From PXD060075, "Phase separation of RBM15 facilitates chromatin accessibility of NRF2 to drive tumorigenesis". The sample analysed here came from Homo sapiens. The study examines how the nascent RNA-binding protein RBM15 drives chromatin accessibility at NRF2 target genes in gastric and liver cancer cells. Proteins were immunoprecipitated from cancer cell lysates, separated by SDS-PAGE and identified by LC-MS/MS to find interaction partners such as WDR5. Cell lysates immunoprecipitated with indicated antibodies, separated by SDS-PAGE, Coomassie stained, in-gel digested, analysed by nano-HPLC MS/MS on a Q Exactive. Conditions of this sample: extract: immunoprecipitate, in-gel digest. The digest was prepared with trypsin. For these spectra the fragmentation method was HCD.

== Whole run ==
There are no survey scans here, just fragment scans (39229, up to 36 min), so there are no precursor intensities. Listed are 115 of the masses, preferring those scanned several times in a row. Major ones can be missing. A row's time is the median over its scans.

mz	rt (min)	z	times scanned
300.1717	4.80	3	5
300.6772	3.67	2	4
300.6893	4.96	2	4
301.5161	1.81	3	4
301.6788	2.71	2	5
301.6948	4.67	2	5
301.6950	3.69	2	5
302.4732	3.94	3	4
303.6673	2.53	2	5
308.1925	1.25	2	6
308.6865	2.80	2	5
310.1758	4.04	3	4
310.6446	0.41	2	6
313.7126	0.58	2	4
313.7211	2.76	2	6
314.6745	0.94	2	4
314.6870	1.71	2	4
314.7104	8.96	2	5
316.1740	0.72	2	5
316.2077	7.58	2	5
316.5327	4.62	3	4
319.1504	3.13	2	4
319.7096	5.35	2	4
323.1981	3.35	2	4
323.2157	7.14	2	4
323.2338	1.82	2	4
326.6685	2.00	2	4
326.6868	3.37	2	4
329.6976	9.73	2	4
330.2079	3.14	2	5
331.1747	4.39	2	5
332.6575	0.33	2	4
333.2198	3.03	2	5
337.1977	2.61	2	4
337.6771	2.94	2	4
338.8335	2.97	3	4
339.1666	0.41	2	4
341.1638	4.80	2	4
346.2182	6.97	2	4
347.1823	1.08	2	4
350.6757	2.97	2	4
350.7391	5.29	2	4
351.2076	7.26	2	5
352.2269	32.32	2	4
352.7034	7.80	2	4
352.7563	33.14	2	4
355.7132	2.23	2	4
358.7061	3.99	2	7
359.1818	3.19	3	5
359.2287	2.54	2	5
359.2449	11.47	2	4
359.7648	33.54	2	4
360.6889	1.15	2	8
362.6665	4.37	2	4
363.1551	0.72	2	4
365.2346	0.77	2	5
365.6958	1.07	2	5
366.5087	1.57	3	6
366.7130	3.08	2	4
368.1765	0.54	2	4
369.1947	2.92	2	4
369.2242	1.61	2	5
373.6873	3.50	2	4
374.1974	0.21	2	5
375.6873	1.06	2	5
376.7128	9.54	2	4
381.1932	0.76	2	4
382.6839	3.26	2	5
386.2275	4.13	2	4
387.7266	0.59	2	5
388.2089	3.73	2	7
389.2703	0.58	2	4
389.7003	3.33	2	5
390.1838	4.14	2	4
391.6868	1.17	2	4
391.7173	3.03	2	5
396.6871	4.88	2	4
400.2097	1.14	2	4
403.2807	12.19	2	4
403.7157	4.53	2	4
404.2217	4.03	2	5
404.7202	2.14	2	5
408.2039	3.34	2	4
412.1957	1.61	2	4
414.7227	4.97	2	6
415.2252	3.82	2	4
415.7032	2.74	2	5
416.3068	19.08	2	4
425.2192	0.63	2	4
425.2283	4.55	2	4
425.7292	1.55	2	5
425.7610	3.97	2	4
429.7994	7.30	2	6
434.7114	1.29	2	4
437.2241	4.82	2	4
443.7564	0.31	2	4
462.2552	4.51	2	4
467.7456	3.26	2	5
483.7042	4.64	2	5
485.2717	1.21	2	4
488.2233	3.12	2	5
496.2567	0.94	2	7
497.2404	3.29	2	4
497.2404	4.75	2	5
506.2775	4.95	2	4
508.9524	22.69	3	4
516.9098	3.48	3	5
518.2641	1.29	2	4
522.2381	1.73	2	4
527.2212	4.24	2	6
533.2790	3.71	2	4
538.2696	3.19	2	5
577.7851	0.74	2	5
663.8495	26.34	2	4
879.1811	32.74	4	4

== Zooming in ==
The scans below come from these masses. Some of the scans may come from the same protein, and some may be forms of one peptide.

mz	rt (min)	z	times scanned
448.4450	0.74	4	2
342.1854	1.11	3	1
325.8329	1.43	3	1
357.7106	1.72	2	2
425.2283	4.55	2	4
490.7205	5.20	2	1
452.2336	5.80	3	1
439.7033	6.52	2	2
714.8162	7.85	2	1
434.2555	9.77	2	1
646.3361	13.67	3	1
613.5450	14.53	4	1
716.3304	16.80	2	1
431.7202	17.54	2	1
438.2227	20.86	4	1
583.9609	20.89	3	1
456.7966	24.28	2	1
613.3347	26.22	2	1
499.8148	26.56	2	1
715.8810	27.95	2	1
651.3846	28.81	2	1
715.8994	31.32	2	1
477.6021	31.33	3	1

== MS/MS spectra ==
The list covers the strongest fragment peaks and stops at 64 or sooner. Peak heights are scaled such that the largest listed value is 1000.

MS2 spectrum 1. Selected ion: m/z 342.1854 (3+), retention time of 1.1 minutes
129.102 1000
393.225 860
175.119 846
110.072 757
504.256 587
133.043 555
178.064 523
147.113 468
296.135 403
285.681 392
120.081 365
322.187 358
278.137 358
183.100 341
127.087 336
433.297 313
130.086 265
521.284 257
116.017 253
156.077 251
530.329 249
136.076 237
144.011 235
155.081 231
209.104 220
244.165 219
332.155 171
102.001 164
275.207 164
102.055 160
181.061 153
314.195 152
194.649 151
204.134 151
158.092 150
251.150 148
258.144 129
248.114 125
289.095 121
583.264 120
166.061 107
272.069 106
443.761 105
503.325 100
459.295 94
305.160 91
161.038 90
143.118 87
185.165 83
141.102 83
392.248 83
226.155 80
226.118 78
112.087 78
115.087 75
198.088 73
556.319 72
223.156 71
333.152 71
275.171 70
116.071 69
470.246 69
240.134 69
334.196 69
Putative peptide: HASPEDIKK
Chance of being right: 99%
Source protein: DnaJ homolog subfamily B member 6 (DNAJB6, O75190)
Assignments: 147.113 is y1; 275.207 is y2; 194.649 is y3^2; 209.104 is b2; 296.135 is b3; 129.102 is y1-18; 130.086 is y1-17; 102.055 is E immonium; 110.072 is H immonium

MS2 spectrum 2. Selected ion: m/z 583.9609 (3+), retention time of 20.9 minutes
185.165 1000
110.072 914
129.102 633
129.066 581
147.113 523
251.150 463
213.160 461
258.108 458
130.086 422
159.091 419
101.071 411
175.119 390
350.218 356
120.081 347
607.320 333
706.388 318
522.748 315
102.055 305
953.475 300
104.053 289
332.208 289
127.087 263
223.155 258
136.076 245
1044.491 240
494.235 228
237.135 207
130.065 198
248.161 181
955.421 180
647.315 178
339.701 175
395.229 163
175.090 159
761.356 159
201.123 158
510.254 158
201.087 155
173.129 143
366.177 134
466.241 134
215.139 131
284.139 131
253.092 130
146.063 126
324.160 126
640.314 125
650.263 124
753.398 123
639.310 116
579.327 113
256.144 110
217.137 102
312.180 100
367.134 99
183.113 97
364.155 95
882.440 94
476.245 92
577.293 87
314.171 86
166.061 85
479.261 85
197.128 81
Putative peptide: GAEVHLVPWNHDFTK
Chance of being right: 99%
Source protein: Carbamoyl-phosphate synthase [ammonia], mitochondrial (CPS1, P31327)
Assignments: 147.113 is y1; 248.161 is y2; 395.229 is y3; 510.254 is y4; 647.315 is y5; 324.160 is y5^2; 761.356 is y6; 1044.491 is y8; 522.748 is y8^2; 129.066 is b2; 258.108 is b3; 494.235 is b5; 607.320 is b6; 706.388 is b7; 129.102 is y1-18; 130.086 is y1-17; 101.071 is a2; 466.241 is a5; 579.327 is a6; 185.165 is int LV-28; 197.128 is int VP; 201.087 is int AE; 213.160 is int LV; 223.155 is int HL-28; 237.135 is int VH; 251.150 is int HL; 253.092 is int HD; 256.144 is int PW-28; 284.139 is int PW; 350.218 is int VHL; 366.177 is int EVH; 367.134 is int NHD; 479.261 is int EVHL; 650.263 is int PWNHD; 102.055 is E immonium; 110.072 is H immonium; 120.081 is F immonium; 159.091 is W immonium

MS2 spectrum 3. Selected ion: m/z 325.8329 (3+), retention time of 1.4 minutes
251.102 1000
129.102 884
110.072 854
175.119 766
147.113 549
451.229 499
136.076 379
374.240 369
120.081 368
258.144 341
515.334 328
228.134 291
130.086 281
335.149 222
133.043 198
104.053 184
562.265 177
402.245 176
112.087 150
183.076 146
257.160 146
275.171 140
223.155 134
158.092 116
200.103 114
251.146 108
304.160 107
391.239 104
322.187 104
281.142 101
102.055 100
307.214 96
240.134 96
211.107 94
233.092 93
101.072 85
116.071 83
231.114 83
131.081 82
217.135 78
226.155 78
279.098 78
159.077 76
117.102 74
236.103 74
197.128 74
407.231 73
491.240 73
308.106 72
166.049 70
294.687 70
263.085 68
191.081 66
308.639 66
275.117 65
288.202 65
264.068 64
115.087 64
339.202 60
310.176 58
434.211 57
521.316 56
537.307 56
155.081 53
Putative peptide: KPVC[Carbamidomethyl]GVC[Carbamidomethyl]R
Chance of being right: 90%
Source protein: E3 ubiquitin-protein ligase RNF114 (RNF114, Q9Y508)
Assignments: 175.119 is y1; 335.149 is y2; 491.240 is y4; 226.155 is b2; 158.092 is y1-17; 307.214 is b3-18; 112.087 is R-17 immonium; 133.043 is C(cam) immonium

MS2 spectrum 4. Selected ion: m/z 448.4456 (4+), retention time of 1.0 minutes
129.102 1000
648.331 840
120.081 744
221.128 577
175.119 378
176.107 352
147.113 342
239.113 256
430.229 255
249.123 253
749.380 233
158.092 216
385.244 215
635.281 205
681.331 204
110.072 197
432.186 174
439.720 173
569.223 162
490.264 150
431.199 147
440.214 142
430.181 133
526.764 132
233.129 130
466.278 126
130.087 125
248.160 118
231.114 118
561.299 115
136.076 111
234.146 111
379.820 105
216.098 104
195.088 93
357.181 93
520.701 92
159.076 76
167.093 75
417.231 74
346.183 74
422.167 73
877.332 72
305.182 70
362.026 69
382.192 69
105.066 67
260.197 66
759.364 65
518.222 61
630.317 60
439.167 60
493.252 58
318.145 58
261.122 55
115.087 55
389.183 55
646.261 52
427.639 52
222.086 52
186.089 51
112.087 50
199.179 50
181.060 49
Putative peptide: THTGEKPYAC[Carbamidomethyl]SHC[Carbamidomethyl]DK
Chance of being right: 99%
Source protein: Transcriptional repressor CTCF (CTCF, P49711)
Assignments: 147.113 is y1; 422.167 is y3; 646.261 is y5; 877.332 is y7; 439.167 is y7^2; 520.701 is y8^2; 569.223 is y9^2; 379.820 is y9^3; 518.222 is y13^3; 239.113 is b2; 129.102 is y1-18; 130.087 is y1-17; 110.072 is H immonium; 136.076 is Y immonium
Probable second peptide in the scan: FTSAGQASK (2+, m/z 448.73): 234.146 is y2; 249.123 is b2; 305.182 is y3; 490.264 is y5; 561.299 is y6; 648.331 is y7; 749.380 is y8

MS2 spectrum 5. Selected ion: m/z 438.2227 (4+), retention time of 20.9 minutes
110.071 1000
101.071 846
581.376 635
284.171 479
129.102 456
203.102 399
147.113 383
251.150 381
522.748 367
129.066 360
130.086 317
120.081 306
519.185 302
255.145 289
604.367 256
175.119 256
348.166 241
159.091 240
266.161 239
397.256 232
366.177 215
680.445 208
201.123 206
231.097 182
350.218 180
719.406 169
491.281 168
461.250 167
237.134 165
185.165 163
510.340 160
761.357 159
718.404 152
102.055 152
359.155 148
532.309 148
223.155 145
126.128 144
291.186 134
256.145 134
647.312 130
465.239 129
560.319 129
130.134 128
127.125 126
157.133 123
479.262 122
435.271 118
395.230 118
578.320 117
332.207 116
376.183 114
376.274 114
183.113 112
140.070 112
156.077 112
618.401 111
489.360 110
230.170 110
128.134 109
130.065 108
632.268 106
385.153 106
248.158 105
Same neutral mass as scan 2, in a different charge state and at about the same time. Recurring here: that scan's b2, y1, y2, y3, y5, y6 and y8^2.
Putative peptide: GAEVHLVPWNHDFTK
Chance of being right: 99%
Source protein: Carbamoyl-phosphate synthase [ammonia], mitochondrial (CPS1, P31327)
Assignments: 147.113 is y1; 248.158 is y2; 395.230 is y3; 647.312 is y5; 761.357 is y6; 522.748 is y8^2; 465.239 is y11^3; 129.066 is b2; 129.102 is y1-18; 130.086 is y1-17; 101.071 is a2; 348.166 is int EVH-18; 350.218 is int VHL; 366.177 is int EVH; 479.262 is int EVHL; 102.055 is E immonium; 110.071 is H immonium; 120.081 is F immonium; 159.091 is W immonium
Probable second peptide in the scan: TEQC[Carbamidomethyl]LVALLHK (3+, m/z 437.91): 231.097 is b2; 284.171 is y2; 359.155 is b3; 397.256 is y3; 510.340 is y4; 519.185 is b4; 581.376 is y5; 632.268 is b5; 680.445 is y6

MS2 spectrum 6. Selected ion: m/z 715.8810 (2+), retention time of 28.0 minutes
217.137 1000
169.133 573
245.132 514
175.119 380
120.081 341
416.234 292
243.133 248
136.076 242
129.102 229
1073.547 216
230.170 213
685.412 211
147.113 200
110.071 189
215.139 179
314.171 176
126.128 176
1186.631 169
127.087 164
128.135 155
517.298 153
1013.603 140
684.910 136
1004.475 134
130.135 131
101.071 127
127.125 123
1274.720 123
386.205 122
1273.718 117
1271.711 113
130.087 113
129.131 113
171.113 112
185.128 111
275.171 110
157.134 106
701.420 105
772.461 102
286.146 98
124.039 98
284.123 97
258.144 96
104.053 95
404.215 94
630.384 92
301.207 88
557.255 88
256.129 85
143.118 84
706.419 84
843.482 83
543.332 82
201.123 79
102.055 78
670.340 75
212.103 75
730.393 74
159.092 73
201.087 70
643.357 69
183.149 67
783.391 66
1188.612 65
Putative peptide: IMLGDEAALLEQK
Chance of being right: 99%
Source protein: Nuclear pore complex protein Nup85 (NUP85, Q9BW27)
Assignments: 147.113 is y1; 275.171 is y2; 404.215 is y3; 517.298 is y4; 630.384 is y5; 701.420 is y6; 772.461 is y7; 1073.547 is y10; 1186.631 is y11; 245.132 is b2; 129.102 is y1-18; 130.087 is y1-17; 258.144 is y2-17; 386.205 is y3-18; 217.137 is a2; 101.071 is Q immonium; 102.055 is E immonium; 104.053 is M immonium

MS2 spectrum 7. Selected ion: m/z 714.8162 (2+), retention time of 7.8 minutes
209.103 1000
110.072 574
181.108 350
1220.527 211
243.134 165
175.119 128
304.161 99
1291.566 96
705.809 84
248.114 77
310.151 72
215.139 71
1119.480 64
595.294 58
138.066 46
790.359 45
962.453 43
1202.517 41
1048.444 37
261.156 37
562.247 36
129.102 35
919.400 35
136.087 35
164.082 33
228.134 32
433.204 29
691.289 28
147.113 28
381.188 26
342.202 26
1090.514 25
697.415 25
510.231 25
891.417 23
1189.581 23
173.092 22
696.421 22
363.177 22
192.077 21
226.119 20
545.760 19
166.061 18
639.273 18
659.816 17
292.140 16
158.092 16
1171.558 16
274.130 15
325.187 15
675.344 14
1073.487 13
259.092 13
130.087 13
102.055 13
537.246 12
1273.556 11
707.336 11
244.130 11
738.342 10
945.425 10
Putative peptide: HATAEEVEEEER
Chance of being right: 99%
Source protein: Ribosome biogenesis protein BRX1 homolog (BRIX1, Q8TDN6)
Assignments: 175.119 is y1; 304.161 is y2; 433.204 is y3; 562.247 is y4; 691.289 is y5; 790.359 is y6; 919.400 is y7; 1048.444 is y8; 1119.480 is y9; 1220.527 is y10; 1291.566 is y11; 209.103 is b2; 310.151 is b3; 381.188 is b4; 510.231 is b5; 639.273 is b6; 738.342 is b7; 158.092 is y1-17; 1202.517 is y10-18; 1273.556 is y11-18; 292.140 is b3-18; 363.177 is b4-18; 181.108 is a2; 705.809 is p-18^2; 173.092 is int AT; 226.119 is int ATA-18; 244.130 is int ATA; 259.092 is int EE; 102.055 is E immonium; 110.072 is H immonium

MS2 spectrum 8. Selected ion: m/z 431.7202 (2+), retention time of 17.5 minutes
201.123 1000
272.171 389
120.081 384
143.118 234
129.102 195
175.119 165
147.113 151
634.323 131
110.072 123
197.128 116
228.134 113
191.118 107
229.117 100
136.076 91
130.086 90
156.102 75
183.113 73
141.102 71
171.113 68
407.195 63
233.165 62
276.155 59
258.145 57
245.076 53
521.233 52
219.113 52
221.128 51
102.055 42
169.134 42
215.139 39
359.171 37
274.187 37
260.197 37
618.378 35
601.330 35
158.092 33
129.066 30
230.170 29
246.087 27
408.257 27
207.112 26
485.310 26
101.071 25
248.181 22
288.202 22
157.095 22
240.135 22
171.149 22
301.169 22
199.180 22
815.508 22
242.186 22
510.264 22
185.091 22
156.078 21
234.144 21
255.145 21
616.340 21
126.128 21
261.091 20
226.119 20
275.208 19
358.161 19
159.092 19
Putative peptide: DILNMEK
Chance of being right: 99%
Source protein: Carbamoyl-phosphate synthase [ammonia], mitochondrial (CPS1, P31327)
Assignments: 147.113 is y1; 276.155 is y2; 407.195 is y3; 521.233 is y4; 634.323 is y5; 229.117 is b2; 129.102 is y1-18; 130.086 is y1-17; 258.145 is y2-18; 201.123 is a2; 359.171 is int LNM; 102.055 is E immonium

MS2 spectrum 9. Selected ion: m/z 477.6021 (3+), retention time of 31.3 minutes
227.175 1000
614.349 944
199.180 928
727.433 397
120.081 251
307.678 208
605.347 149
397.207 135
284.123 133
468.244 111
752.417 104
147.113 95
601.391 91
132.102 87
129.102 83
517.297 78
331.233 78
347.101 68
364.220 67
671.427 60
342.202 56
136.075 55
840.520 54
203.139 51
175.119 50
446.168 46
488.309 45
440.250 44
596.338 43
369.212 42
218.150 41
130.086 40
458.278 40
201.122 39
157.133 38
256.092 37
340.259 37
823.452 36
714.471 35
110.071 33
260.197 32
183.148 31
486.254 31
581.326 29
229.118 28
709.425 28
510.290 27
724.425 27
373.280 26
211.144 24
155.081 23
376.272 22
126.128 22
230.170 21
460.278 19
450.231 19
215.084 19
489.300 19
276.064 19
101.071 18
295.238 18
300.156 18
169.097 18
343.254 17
Putative peptide: DC[Carbamidomethyl]AVLSAIIDLIK
Chance of being right: 90%
Source protein: ATP-dependent DNA/RNA helicase DHX36 (DHX36, Q9H2U1)
Assignments: 147.113 is y1; 260.197 is y2; 373.280 is y3; 488.309 is y4; 601.391 is y5; 714.471 is y6; 276.064 is b2; 347.101 is b3; 446.168 is b4; 129.102 is y1-18; 130.086 is y1-17

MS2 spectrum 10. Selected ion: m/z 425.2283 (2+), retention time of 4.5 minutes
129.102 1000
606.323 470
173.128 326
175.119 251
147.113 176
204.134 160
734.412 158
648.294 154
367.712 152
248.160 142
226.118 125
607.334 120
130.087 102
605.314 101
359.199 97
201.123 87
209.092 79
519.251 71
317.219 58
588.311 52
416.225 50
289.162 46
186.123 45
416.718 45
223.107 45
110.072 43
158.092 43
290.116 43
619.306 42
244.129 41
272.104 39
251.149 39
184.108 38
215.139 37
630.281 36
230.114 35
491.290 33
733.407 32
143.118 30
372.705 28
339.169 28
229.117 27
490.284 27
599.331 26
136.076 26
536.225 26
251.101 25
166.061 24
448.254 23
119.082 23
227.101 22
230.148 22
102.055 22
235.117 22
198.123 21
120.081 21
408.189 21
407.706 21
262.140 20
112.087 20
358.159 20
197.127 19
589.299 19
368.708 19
Putative peptide: DKGTMLGK
Chance of being right: 98%
Source protein: Carbamoyl-phosphate synthase [ammonia], mitochondrial (CPS1, P31327)
Assignments: 147.113 is y1; 204.134 is y2; 317.219 is y3; 448.254 is y4; 606.323 is y6; 734.412 is y7; 367.712 is y7^2; 244.129 is b2; 129.102 is y1-18; 130.087 is y1-17; 186.123 is y2-18; 588.311 is y6-18; 589.299 is y6-17; 359.199 is y7-17^2; 226.118 is b2-18; 227.101 is b2-17; 416.225 is p-18^2; 416.718 is p-17^2; 272.104 is int GTM-18; 290.116 is int GTM

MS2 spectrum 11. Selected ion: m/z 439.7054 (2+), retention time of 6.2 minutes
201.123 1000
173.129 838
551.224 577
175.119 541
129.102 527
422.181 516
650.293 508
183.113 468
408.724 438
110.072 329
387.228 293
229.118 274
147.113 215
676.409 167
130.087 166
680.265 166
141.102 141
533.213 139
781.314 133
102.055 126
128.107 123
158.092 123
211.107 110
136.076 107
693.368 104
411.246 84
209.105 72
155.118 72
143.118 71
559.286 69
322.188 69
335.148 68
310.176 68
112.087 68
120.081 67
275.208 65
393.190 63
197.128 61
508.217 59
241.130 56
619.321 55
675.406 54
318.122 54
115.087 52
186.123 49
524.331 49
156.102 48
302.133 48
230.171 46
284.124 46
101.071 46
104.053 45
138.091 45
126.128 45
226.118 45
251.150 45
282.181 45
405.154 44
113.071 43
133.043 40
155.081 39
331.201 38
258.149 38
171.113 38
Putative peptide: EVVESC[Carbamidomethyl]R
Chance of being right: 99%
Source protein: UDP-glucose 6-dehydrogenase (UGDH, O60701)
Assignments: 175.119 is y1; 335.148 is y2; 422.181 is y3; 551.224 is y4; 650.293 is y5; 229.118 is b2; 158.092 is y1-17; 318.122 is y2-17; 405.154 is y3-17; 533.213 is y4-18; 211.107 is b2-18; 310.176 is b3-18; 102.055 is a1; 201.123 is a2; 112.087 is R-17 immonium; 133.043 is C(cam) immonium
Probable second peptide in the scan: VTGDDSMR (2+, m/z 440.69): 393.190 is y3; 508.217 is y4; 680.265 is y6; 781.314 is y7

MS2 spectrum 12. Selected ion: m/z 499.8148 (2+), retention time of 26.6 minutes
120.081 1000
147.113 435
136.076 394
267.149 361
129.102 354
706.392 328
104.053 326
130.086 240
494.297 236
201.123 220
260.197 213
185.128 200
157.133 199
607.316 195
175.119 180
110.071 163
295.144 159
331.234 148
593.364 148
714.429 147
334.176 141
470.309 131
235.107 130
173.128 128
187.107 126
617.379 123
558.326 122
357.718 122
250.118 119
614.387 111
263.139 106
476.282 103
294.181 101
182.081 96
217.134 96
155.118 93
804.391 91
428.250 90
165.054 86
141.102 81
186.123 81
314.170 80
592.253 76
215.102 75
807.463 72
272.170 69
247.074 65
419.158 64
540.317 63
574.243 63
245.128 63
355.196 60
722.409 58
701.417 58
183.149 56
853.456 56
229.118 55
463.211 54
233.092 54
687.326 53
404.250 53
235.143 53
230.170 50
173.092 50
Putative peptide: LALSPLSLGK
Chance of being right: 99%
Source protein: Centromere protein F (CENPF, P49454)
Assignments: 147.113 is y1; 404.250 is y4; 614.387 is y6; 701.417 is y7; 185.128 is b2; 129.102 is y1-18; 130.086 is y1-17; 186.123 is y2-18; 187.107 is y2-17; 157.133 is a2

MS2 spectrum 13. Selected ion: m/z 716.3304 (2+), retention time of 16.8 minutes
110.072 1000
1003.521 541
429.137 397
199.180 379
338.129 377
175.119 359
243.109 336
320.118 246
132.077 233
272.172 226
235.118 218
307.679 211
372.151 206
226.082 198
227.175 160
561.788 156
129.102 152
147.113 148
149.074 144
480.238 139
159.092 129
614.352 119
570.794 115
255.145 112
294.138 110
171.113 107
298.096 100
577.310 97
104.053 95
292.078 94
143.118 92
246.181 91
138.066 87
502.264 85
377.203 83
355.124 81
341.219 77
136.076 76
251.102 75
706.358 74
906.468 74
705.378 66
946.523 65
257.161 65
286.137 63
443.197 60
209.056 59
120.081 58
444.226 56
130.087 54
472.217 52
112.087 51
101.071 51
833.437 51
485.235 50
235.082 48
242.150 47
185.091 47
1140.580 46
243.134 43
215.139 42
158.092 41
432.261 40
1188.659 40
Putative peptide: MC[Carbamidomethyl]HPSIEGFTPR
Chance of being right: 99%
Source protein: Carbamoyl-phosphate synthase [ammonia], mitochondrial (CPS1, P31327)
Assignments: 175.119 is y1; 272.172 is y2; 577.310 is y5; 706.358 is y6; 906.468 is y8; 1003.521 is y9; 502.264 is y9^2; 1140.580 is y10; 570.794 is y10^2; 292.078 is b2; 429.137 is b3; 158.092 is y1-17; 255.145 is y2-17; 561.788 is y10-18^2; 104.053 is M immonium; 110.072 is H immonium; 112.087 is R-17 immonium; 120.081 is F immonium

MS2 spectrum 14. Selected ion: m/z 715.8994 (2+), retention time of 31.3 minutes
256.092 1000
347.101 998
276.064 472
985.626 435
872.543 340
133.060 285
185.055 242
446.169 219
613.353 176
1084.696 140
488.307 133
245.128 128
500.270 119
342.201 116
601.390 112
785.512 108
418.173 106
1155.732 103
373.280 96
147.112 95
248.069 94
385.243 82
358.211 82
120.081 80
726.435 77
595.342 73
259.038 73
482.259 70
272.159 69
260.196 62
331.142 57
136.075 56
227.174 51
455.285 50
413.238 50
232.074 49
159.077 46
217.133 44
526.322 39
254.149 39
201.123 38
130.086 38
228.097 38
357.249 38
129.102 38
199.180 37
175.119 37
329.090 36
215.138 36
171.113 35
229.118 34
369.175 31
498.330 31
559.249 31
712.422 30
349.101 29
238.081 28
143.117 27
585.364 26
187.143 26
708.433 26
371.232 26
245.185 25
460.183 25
Same neutral mass as scan 9, at another charge and at about the same time. Recurring here: that scan's b2, b3, b4, y1, y2, y3, y4 and y5.
Putative peptide: DC[Carbamidomethyl]AVLSAIIDLIK
Chance of being right: 99%
Source protein: ATP-dependent DNA/RNA helicase DHX36 (DHX36, Q9H2U1)
Assignments: 147.112 is y1; 260.196 is y2; 373.280 is y3; 488.307 is y4; 601.390 is y5; 785.512 is y7; 872.543 is y8; 985.626 is y9; 1084.696 is y10; 1155.732 is y11; 276.064 is b2; 347.101 is b3; 446.169 is b4; 559.249 is b5; 129.102 is y1-18; 130.086 is y1-17; 329.090 is b3-18; 248.069 is a2; 418.173 is a4; 143.117 is int AV-28; 159.077 is int SA; 171.113 is int AV; 199.180 is int II-28; 201.123 is int LS; 227.174 is int II; 229.118 is int ID; 232.074 is int C[Carbamidomethyl]A; 254.149 is int LSA-18; 272.159 is int LSA; 331.142 is int C[Carbamidomethyl]AV; 342.201 is int IID; 385.243 is int LSAI; 413.238 is int AIID; 455.285 is int IIDL

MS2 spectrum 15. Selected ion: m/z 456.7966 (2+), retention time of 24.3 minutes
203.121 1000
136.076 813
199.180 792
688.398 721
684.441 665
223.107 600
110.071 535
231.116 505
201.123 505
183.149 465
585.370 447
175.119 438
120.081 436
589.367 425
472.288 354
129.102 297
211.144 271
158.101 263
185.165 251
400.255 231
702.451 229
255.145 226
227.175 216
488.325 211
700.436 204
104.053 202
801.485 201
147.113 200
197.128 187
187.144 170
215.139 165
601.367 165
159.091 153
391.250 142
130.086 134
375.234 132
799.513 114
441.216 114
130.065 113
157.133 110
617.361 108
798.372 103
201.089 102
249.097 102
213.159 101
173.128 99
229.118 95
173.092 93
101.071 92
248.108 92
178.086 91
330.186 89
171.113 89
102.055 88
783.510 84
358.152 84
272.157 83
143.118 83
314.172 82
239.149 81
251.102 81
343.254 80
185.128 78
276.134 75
Putative peptide: LTILPISR
Chance of being right: 99%
Source protein: Isoform 2 of IQ motif and SEC7 domain-containing protein 3 (IQSEC3, Q9UPP2-2)
Assignments: 175.119 is y1; 375.234 is y3; 472.288 is y4; 585.370 is y5; 400.255 is y7^2; 215.139 is b2; 391.250 is y7-18^2; 197.128 is b2-18; 187.144 is a2

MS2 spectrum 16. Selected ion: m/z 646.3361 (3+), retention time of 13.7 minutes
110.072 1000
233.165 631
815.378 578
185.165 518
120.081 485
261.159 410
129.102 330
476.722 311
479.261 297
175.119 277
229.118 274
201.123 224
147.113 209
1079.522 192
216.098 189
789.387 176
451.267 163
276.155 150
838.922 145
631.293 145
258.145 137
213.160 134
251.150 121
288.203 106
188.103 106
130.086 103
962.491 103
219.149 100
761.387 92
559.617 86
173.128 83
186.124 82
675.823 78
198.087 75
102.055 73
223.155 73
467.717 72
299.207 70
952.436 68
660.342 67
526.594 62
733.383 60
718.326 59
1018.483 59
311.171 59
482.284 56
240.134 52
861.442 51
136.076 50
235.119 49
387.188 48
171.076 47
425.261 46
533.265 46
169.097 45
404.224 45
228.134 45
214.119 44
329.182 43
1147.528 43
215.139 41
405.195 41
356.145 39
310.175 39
Putative peptide: IFVGGIK[Carbamidomethyl]EDTEEHHLR
Chance of being right: 10%
Other candidates: LFVGGIK[Carbamidomethyl]EDTEEHHLR [10%]; IFVGGIKEDTEEH[Carbamidomethyl]HLR [5%]; IFVGGIKEDTEEHH[Carbamidomethyl]LR [5%]; other [70%]
Source protein: Heterogeneous nuclear ribonucleoprotein A1 (HNRNPA1, P09651) (or a close relative), if the peptide is right
Assignments for the first candidate: 175.119 is y1; 288.203 is y2; 425.261 is y3; 675.823 is y10^2; 789.387 is y13^2; 526.594 is y13^3; 838.922 is y14^2; 559.617 is y14^3; 261.159 is b2; 233.165 is a2; 214.119 is int VGG; 228.134 is int GGI; 102.055 is E immonium; 110.072 is H immonium; 120.081 is F immonium

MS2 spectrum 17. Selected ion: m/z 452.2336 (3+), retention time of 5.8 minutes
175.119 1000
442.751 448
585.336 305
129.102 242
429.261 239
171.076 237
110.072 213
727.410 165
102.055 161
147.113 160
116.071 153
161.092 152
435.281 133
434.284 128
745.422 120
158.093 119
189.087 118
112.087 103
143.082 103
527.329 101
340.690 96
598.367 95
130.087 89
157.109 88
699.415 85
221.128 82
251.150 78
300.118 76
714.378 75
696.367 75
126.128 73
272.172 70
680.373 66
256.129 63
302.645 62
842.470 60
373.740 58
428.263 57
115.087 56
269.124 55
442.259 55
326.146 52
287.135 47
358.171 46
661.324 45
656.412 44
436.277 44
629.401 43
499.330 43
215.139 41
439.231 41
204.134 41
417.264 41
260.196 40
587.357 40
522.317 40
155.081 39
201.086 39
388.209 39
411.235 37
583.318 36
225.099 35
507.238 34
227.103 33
Putative peptide: LHHSEAPELHGK
Chance of being right: 90%
Source protein: Mixed lineage kinase domain-like protein (MLKL, Q8NB16)
Assignments: 147.113 is y1; 204.134 is y2; 583.318 is y5; 680.373 is y6; 340.690 is y6^2; 251.150 is b2; 388.209 is b3; 302.645 is b5^2; 129.102 is y1-18; 130.087 is y1-17; 102.055 is E immonium; 110.072 is H immonium

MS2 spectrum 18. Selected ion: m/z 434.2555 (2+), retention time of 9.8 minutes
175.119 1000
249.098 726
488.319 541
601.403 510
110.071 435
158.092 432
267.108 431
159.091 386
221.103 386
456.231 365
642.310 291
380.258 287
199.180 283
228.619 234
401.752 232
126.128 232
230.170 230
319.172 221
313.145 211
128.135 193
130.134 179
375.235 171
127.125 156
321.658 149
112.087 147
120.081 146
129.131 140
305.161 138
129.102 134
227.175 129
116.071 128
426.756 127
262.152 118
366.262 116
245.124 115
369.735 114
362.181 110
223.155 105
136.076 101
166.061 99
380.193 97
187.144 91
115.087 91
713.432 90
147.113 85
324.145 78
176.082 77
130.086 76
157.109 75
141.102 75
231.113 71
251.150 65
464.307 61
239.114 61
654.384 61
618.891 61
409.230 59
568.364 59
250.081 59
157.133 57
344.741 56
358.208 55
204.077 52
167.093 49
Putative peptide: HLESLLR
Chance of being right: 50%
Other candidates: other [50%]
Source protein: Cilium assembly protein DZIP1L (DZIP1L, Q8IYY4), if the peptide is right
Assignments: 175.119 is y1; 488.319 is y4; 251.150 is b2; 380.193 is b3; 157.109 is y1-18; 158.092 is y1-17; 713.432 is y6-17; 362.181 is b3-18; 223.155 is a2; 110.071 is H immonium; 112.087 is R-17 immonium

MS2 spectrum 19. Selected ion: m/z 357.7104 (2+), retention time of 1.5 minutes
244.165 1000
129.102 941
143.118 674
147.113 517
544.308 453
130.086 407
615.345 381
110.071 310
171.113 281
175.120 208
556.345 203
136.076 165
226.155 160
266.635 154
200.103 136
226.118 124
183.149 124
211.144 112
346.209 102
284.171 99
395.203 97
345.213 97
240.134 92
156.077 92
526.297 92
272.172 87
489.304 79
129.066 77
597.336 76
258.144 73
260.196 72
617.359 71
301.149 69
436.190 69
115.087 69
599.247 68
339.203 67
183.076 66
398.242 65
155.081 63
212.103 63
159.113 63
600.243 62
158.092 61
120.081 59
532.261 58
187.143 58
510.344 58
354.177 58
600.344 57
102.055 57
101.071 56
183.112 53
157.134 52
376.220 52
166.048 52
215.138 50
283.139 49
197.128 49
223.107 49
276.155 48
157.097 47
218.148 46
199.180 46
Putative peptide: VAGAATPK
Chance of being right: 99%
Source protein: Histone H1.3 (H1-3, P16402)
Assignments: 147.113 is y1; 244.165 is y2; 345.213 is y3; 544.308 is y6; 615.345 is y7; 171.113 is b2; 129.102 is y1-18; 130.086 is y1-17; 226.155 is y2-18; 398.242 is y4-18; 526.297 is y6-18; 597.336 is y7-18; 143.118 is a2; 101.071 is int AG-28; 129.066 is int AG; 200.103 is int AGA; 301.149 is int GAAT

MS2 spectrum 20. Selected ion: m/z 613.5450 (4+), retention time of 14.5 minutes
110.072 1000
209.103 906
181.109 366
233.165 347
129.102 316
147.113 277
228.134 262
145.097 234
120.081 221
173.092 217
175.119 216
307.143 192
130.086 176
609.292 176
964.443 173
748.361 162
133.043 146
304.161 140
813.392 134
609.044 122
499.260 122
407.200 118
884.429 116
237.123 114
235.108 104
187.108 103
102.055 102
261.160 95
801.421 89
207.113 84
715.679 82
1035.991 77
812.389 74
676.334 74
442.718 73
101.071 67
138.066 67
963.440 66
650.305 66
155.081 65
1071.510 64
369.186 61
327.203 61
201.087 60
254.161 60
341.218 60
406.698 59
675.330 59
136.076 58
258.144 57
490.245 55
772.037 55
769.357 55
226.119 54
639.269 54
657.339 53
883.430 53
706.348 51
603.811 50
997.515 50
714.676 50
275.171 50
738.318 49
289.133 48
Putative peptide: HATAEEVEEEERDRIPGPVC[Carbamidomethyl]K
Chance of being right: 90%
Source protein: Ribosome biogenesis protein BRX1 homolog (BRIX1, Q8TDN6)
Assignments: 147.113 is y1; 307.143 is y2; 657.339 is y6; 1035.991 is y17^2; 1071.510 is y18^2; 714.676 is y18^3; 748.361 is y19^3; 772.037 is y20^3; 209.103 is b2; 639.269 is b6; 650.305 is b17^3; 715.679 is b19^3; 129.102 is y1-18; 130.086 is y1-17; 289.133 is y2-18; 181.109 is a2; 609.044 is p-18^4; 609.292 is p-17^4; 145.097 is int AT-28; 155.081 is int PG; 173.092 is int AT; 201.087 is int AE; 102.055 is E immonium; 110.072 is H immonium; 133.043 is C(cam) immonium

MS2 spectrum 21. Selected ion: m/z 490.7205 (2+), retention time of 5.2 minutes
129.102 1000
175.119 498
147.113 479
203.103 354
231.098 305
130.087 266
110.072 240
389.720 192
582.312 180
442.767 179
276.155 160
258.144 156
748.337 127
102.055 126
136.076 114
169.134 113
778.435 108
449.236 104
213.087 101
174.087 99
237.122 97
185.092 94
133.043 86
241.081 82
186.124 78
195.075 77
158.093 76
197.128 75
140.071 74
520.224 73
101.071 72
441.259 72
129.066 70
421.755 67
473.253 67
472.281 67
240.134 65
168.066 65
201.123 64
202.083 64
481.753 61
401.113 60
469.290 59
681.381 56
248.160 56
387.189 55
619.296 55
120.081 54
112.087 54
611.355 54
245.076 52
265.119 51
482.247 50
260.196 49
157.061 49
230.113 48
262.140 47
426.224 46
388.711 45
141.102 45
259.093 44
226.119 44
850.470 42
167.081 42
Putative peptide: EEC[Carbamidomethyl]LSSQK
Chance of being right: 90%
Source protein: Centromere protein F (CENPF, P49454)
Assignments: 147.113 is y1; 449.236 is y4; 259.093 is b2; 129.102 is y1-18; 130.087 is y1-17; 258.144 is y2-17; 241.081 is b2-18; 401.113 is b3-18; 102.055 is a1; 231.098 is a2; 101.071 is Q immonium; 133.043 is C(cam) immonium

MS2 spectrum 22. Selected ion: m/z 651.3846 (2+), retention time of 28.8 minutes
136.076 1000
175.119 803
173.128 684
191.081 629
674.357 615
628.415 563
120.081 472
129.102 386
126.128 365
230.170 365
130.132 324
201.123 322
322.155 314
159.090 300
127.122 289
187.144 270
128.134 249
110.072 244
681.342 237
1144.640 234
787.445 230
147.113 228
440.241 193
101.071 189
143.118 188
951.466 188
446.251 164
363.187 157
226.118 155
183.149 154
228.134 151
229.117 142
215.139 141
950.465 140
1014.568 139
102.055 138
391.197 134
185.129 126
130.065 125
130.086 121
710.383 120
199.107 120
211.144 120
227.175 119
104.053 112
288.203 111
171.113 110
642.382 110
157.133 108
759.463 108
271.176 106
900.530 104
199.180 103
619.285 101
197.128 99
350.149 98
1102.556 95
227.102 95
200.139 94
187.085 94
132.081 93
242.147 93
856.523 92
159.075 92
Putative peptide: KAILTTDDRIR
Chance of being right: 40%
Other candidates: TLPRRYPELR with an M+1 precursor [15%]; other [45%]
Source protein: Flavin-containing monooxygenase 5 (FMO5, P49326), if the peptide is right
Assignments for the first candidate: 175.119 is y1; 288.203 is y2; 674.357 is y5; 200.139 is b2; 1014.568 is b9; 271.176 is y2-17; 642.382 is p-18^2

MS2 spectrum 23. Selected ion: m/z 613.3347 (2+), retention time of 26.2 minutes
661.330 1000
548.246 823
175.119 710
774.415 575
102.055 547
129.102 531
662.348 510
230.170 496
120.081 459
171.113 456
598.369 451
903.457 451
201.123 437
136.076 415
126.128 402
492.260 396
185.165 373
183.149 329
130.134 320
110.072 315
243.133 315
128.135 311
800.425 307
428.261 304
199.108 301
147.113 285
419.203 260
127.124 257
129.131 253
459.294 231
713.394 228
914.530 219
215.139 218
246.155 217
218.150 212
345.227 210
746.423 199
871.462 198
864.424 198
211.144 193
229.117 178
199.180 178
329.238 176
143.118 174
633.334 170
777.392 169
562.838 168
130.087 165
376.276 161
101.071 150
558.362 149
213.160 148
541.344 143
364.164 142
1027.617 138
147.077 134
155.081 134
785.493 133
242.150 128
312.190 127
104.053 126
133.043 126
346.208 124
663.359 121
Putative peptide: none found
Several fragments fit a peptide of similar m/z: RFDEILEASDGIM[Oxidation]VAR (3+, m/z 613.31): 175.119 is y1; 246.155 is y2; 345.227 is y3; 419.203 is b3; 492.260 is y4; 548.246 is b4; 661.330 is b5; 774.415 is b6; 777.392 is y7; 864.424 is y8; 903.457 is b7

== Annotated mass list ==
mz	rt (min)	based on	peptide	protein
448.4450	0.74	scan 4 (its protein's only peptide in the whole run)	THTGEKPYAC[Carbamidomethyl]SHC[Carbamidomethyl]DK	CTCF (rests on one peptide)
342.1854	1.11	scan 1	HASPEDIKK	DNAJB6
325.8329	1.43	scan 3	KPVC[Carbamidomethyl]GVC[Carbamidomethyl]R	RNF114
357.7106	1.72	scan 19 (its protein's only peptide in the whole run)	VAGAATPK	H1-3 (rests on one peptide)
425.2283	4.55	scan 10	DKGTMLGK	CPS1
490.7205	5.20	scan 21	EEC[Carbamidomethyl]LSSQK	CENPF
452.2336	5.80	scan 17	LHHSEAPELHGK	MLKL
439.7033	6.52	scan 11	EVVESC[Carbamidomethyl]R	UGDH
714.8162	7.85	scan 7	HATAEEVEEEER	BRIX1
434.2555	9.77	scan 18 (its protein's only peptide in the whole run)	HLESLLR (only a guess)	DZIP1L, if the peptide is right (rests on one peptide)
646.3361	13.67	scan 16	IFVGGIK[Carbamidomethyl]EDTEEHHLR (only a guess)	HNRNPA1 (or a close relative), if the peptide is right
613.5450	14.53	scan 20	HATAEEVEEEERDRIPGPVC[Carbamidomethyl]K	BRIX1
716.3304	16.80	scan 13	MC[Carbamidomethyl]HPSIEGFTPR	CPS1
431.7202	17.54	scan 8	DILNMEK	CPS1
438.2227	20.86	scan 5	GAEVHLVPWNHDFTK	CPS1
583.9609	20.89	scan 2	GAEVHLVPWNHDFTK	CPS1
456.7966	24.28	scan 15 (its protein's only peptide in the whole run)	LTILPISR	IQSEC3 (rests on one peptide)
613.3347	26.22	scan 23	unknown	-
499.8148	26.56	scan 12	LALSPLSLGK	CENPF
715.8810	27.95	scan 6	IMLGDEAALLEQK	NUP85
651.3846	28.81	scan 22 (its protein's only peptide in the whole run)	KAILTTDDRIR (only a guess)	FMO5, if the peptide is right (rests on one peptide)
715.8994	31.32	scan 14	DC[Carbamidomethyl]AVLSAIIDLIK	DHX36
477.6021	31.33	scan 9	DC[Carbamidomethyl]AVLSAIIDLIK	DHX36

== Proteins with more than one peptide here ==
- Scans 2, 5, 8, 10 and 13: 4 peptides of Carbamoyl-phosphate synthase [ammonia], mitochondrial (CPS1, P31327). These scans cover residues 175-182, 239-253, 815-826 and 883-889 of its 1500 residues.
- Scans 7 and 20: 2 peptides of Ribosome biogenesis protein BRX1 homolog (BRIX1, Q8TDN6). These scans cover residues 33-53 of its 353 residues.
- Scans 12 and 21: 2 peptides of Centromere protein F (CENPF, P49454). These scans cover residues 2736-2743 and 3020-3029 of its 3114 residues.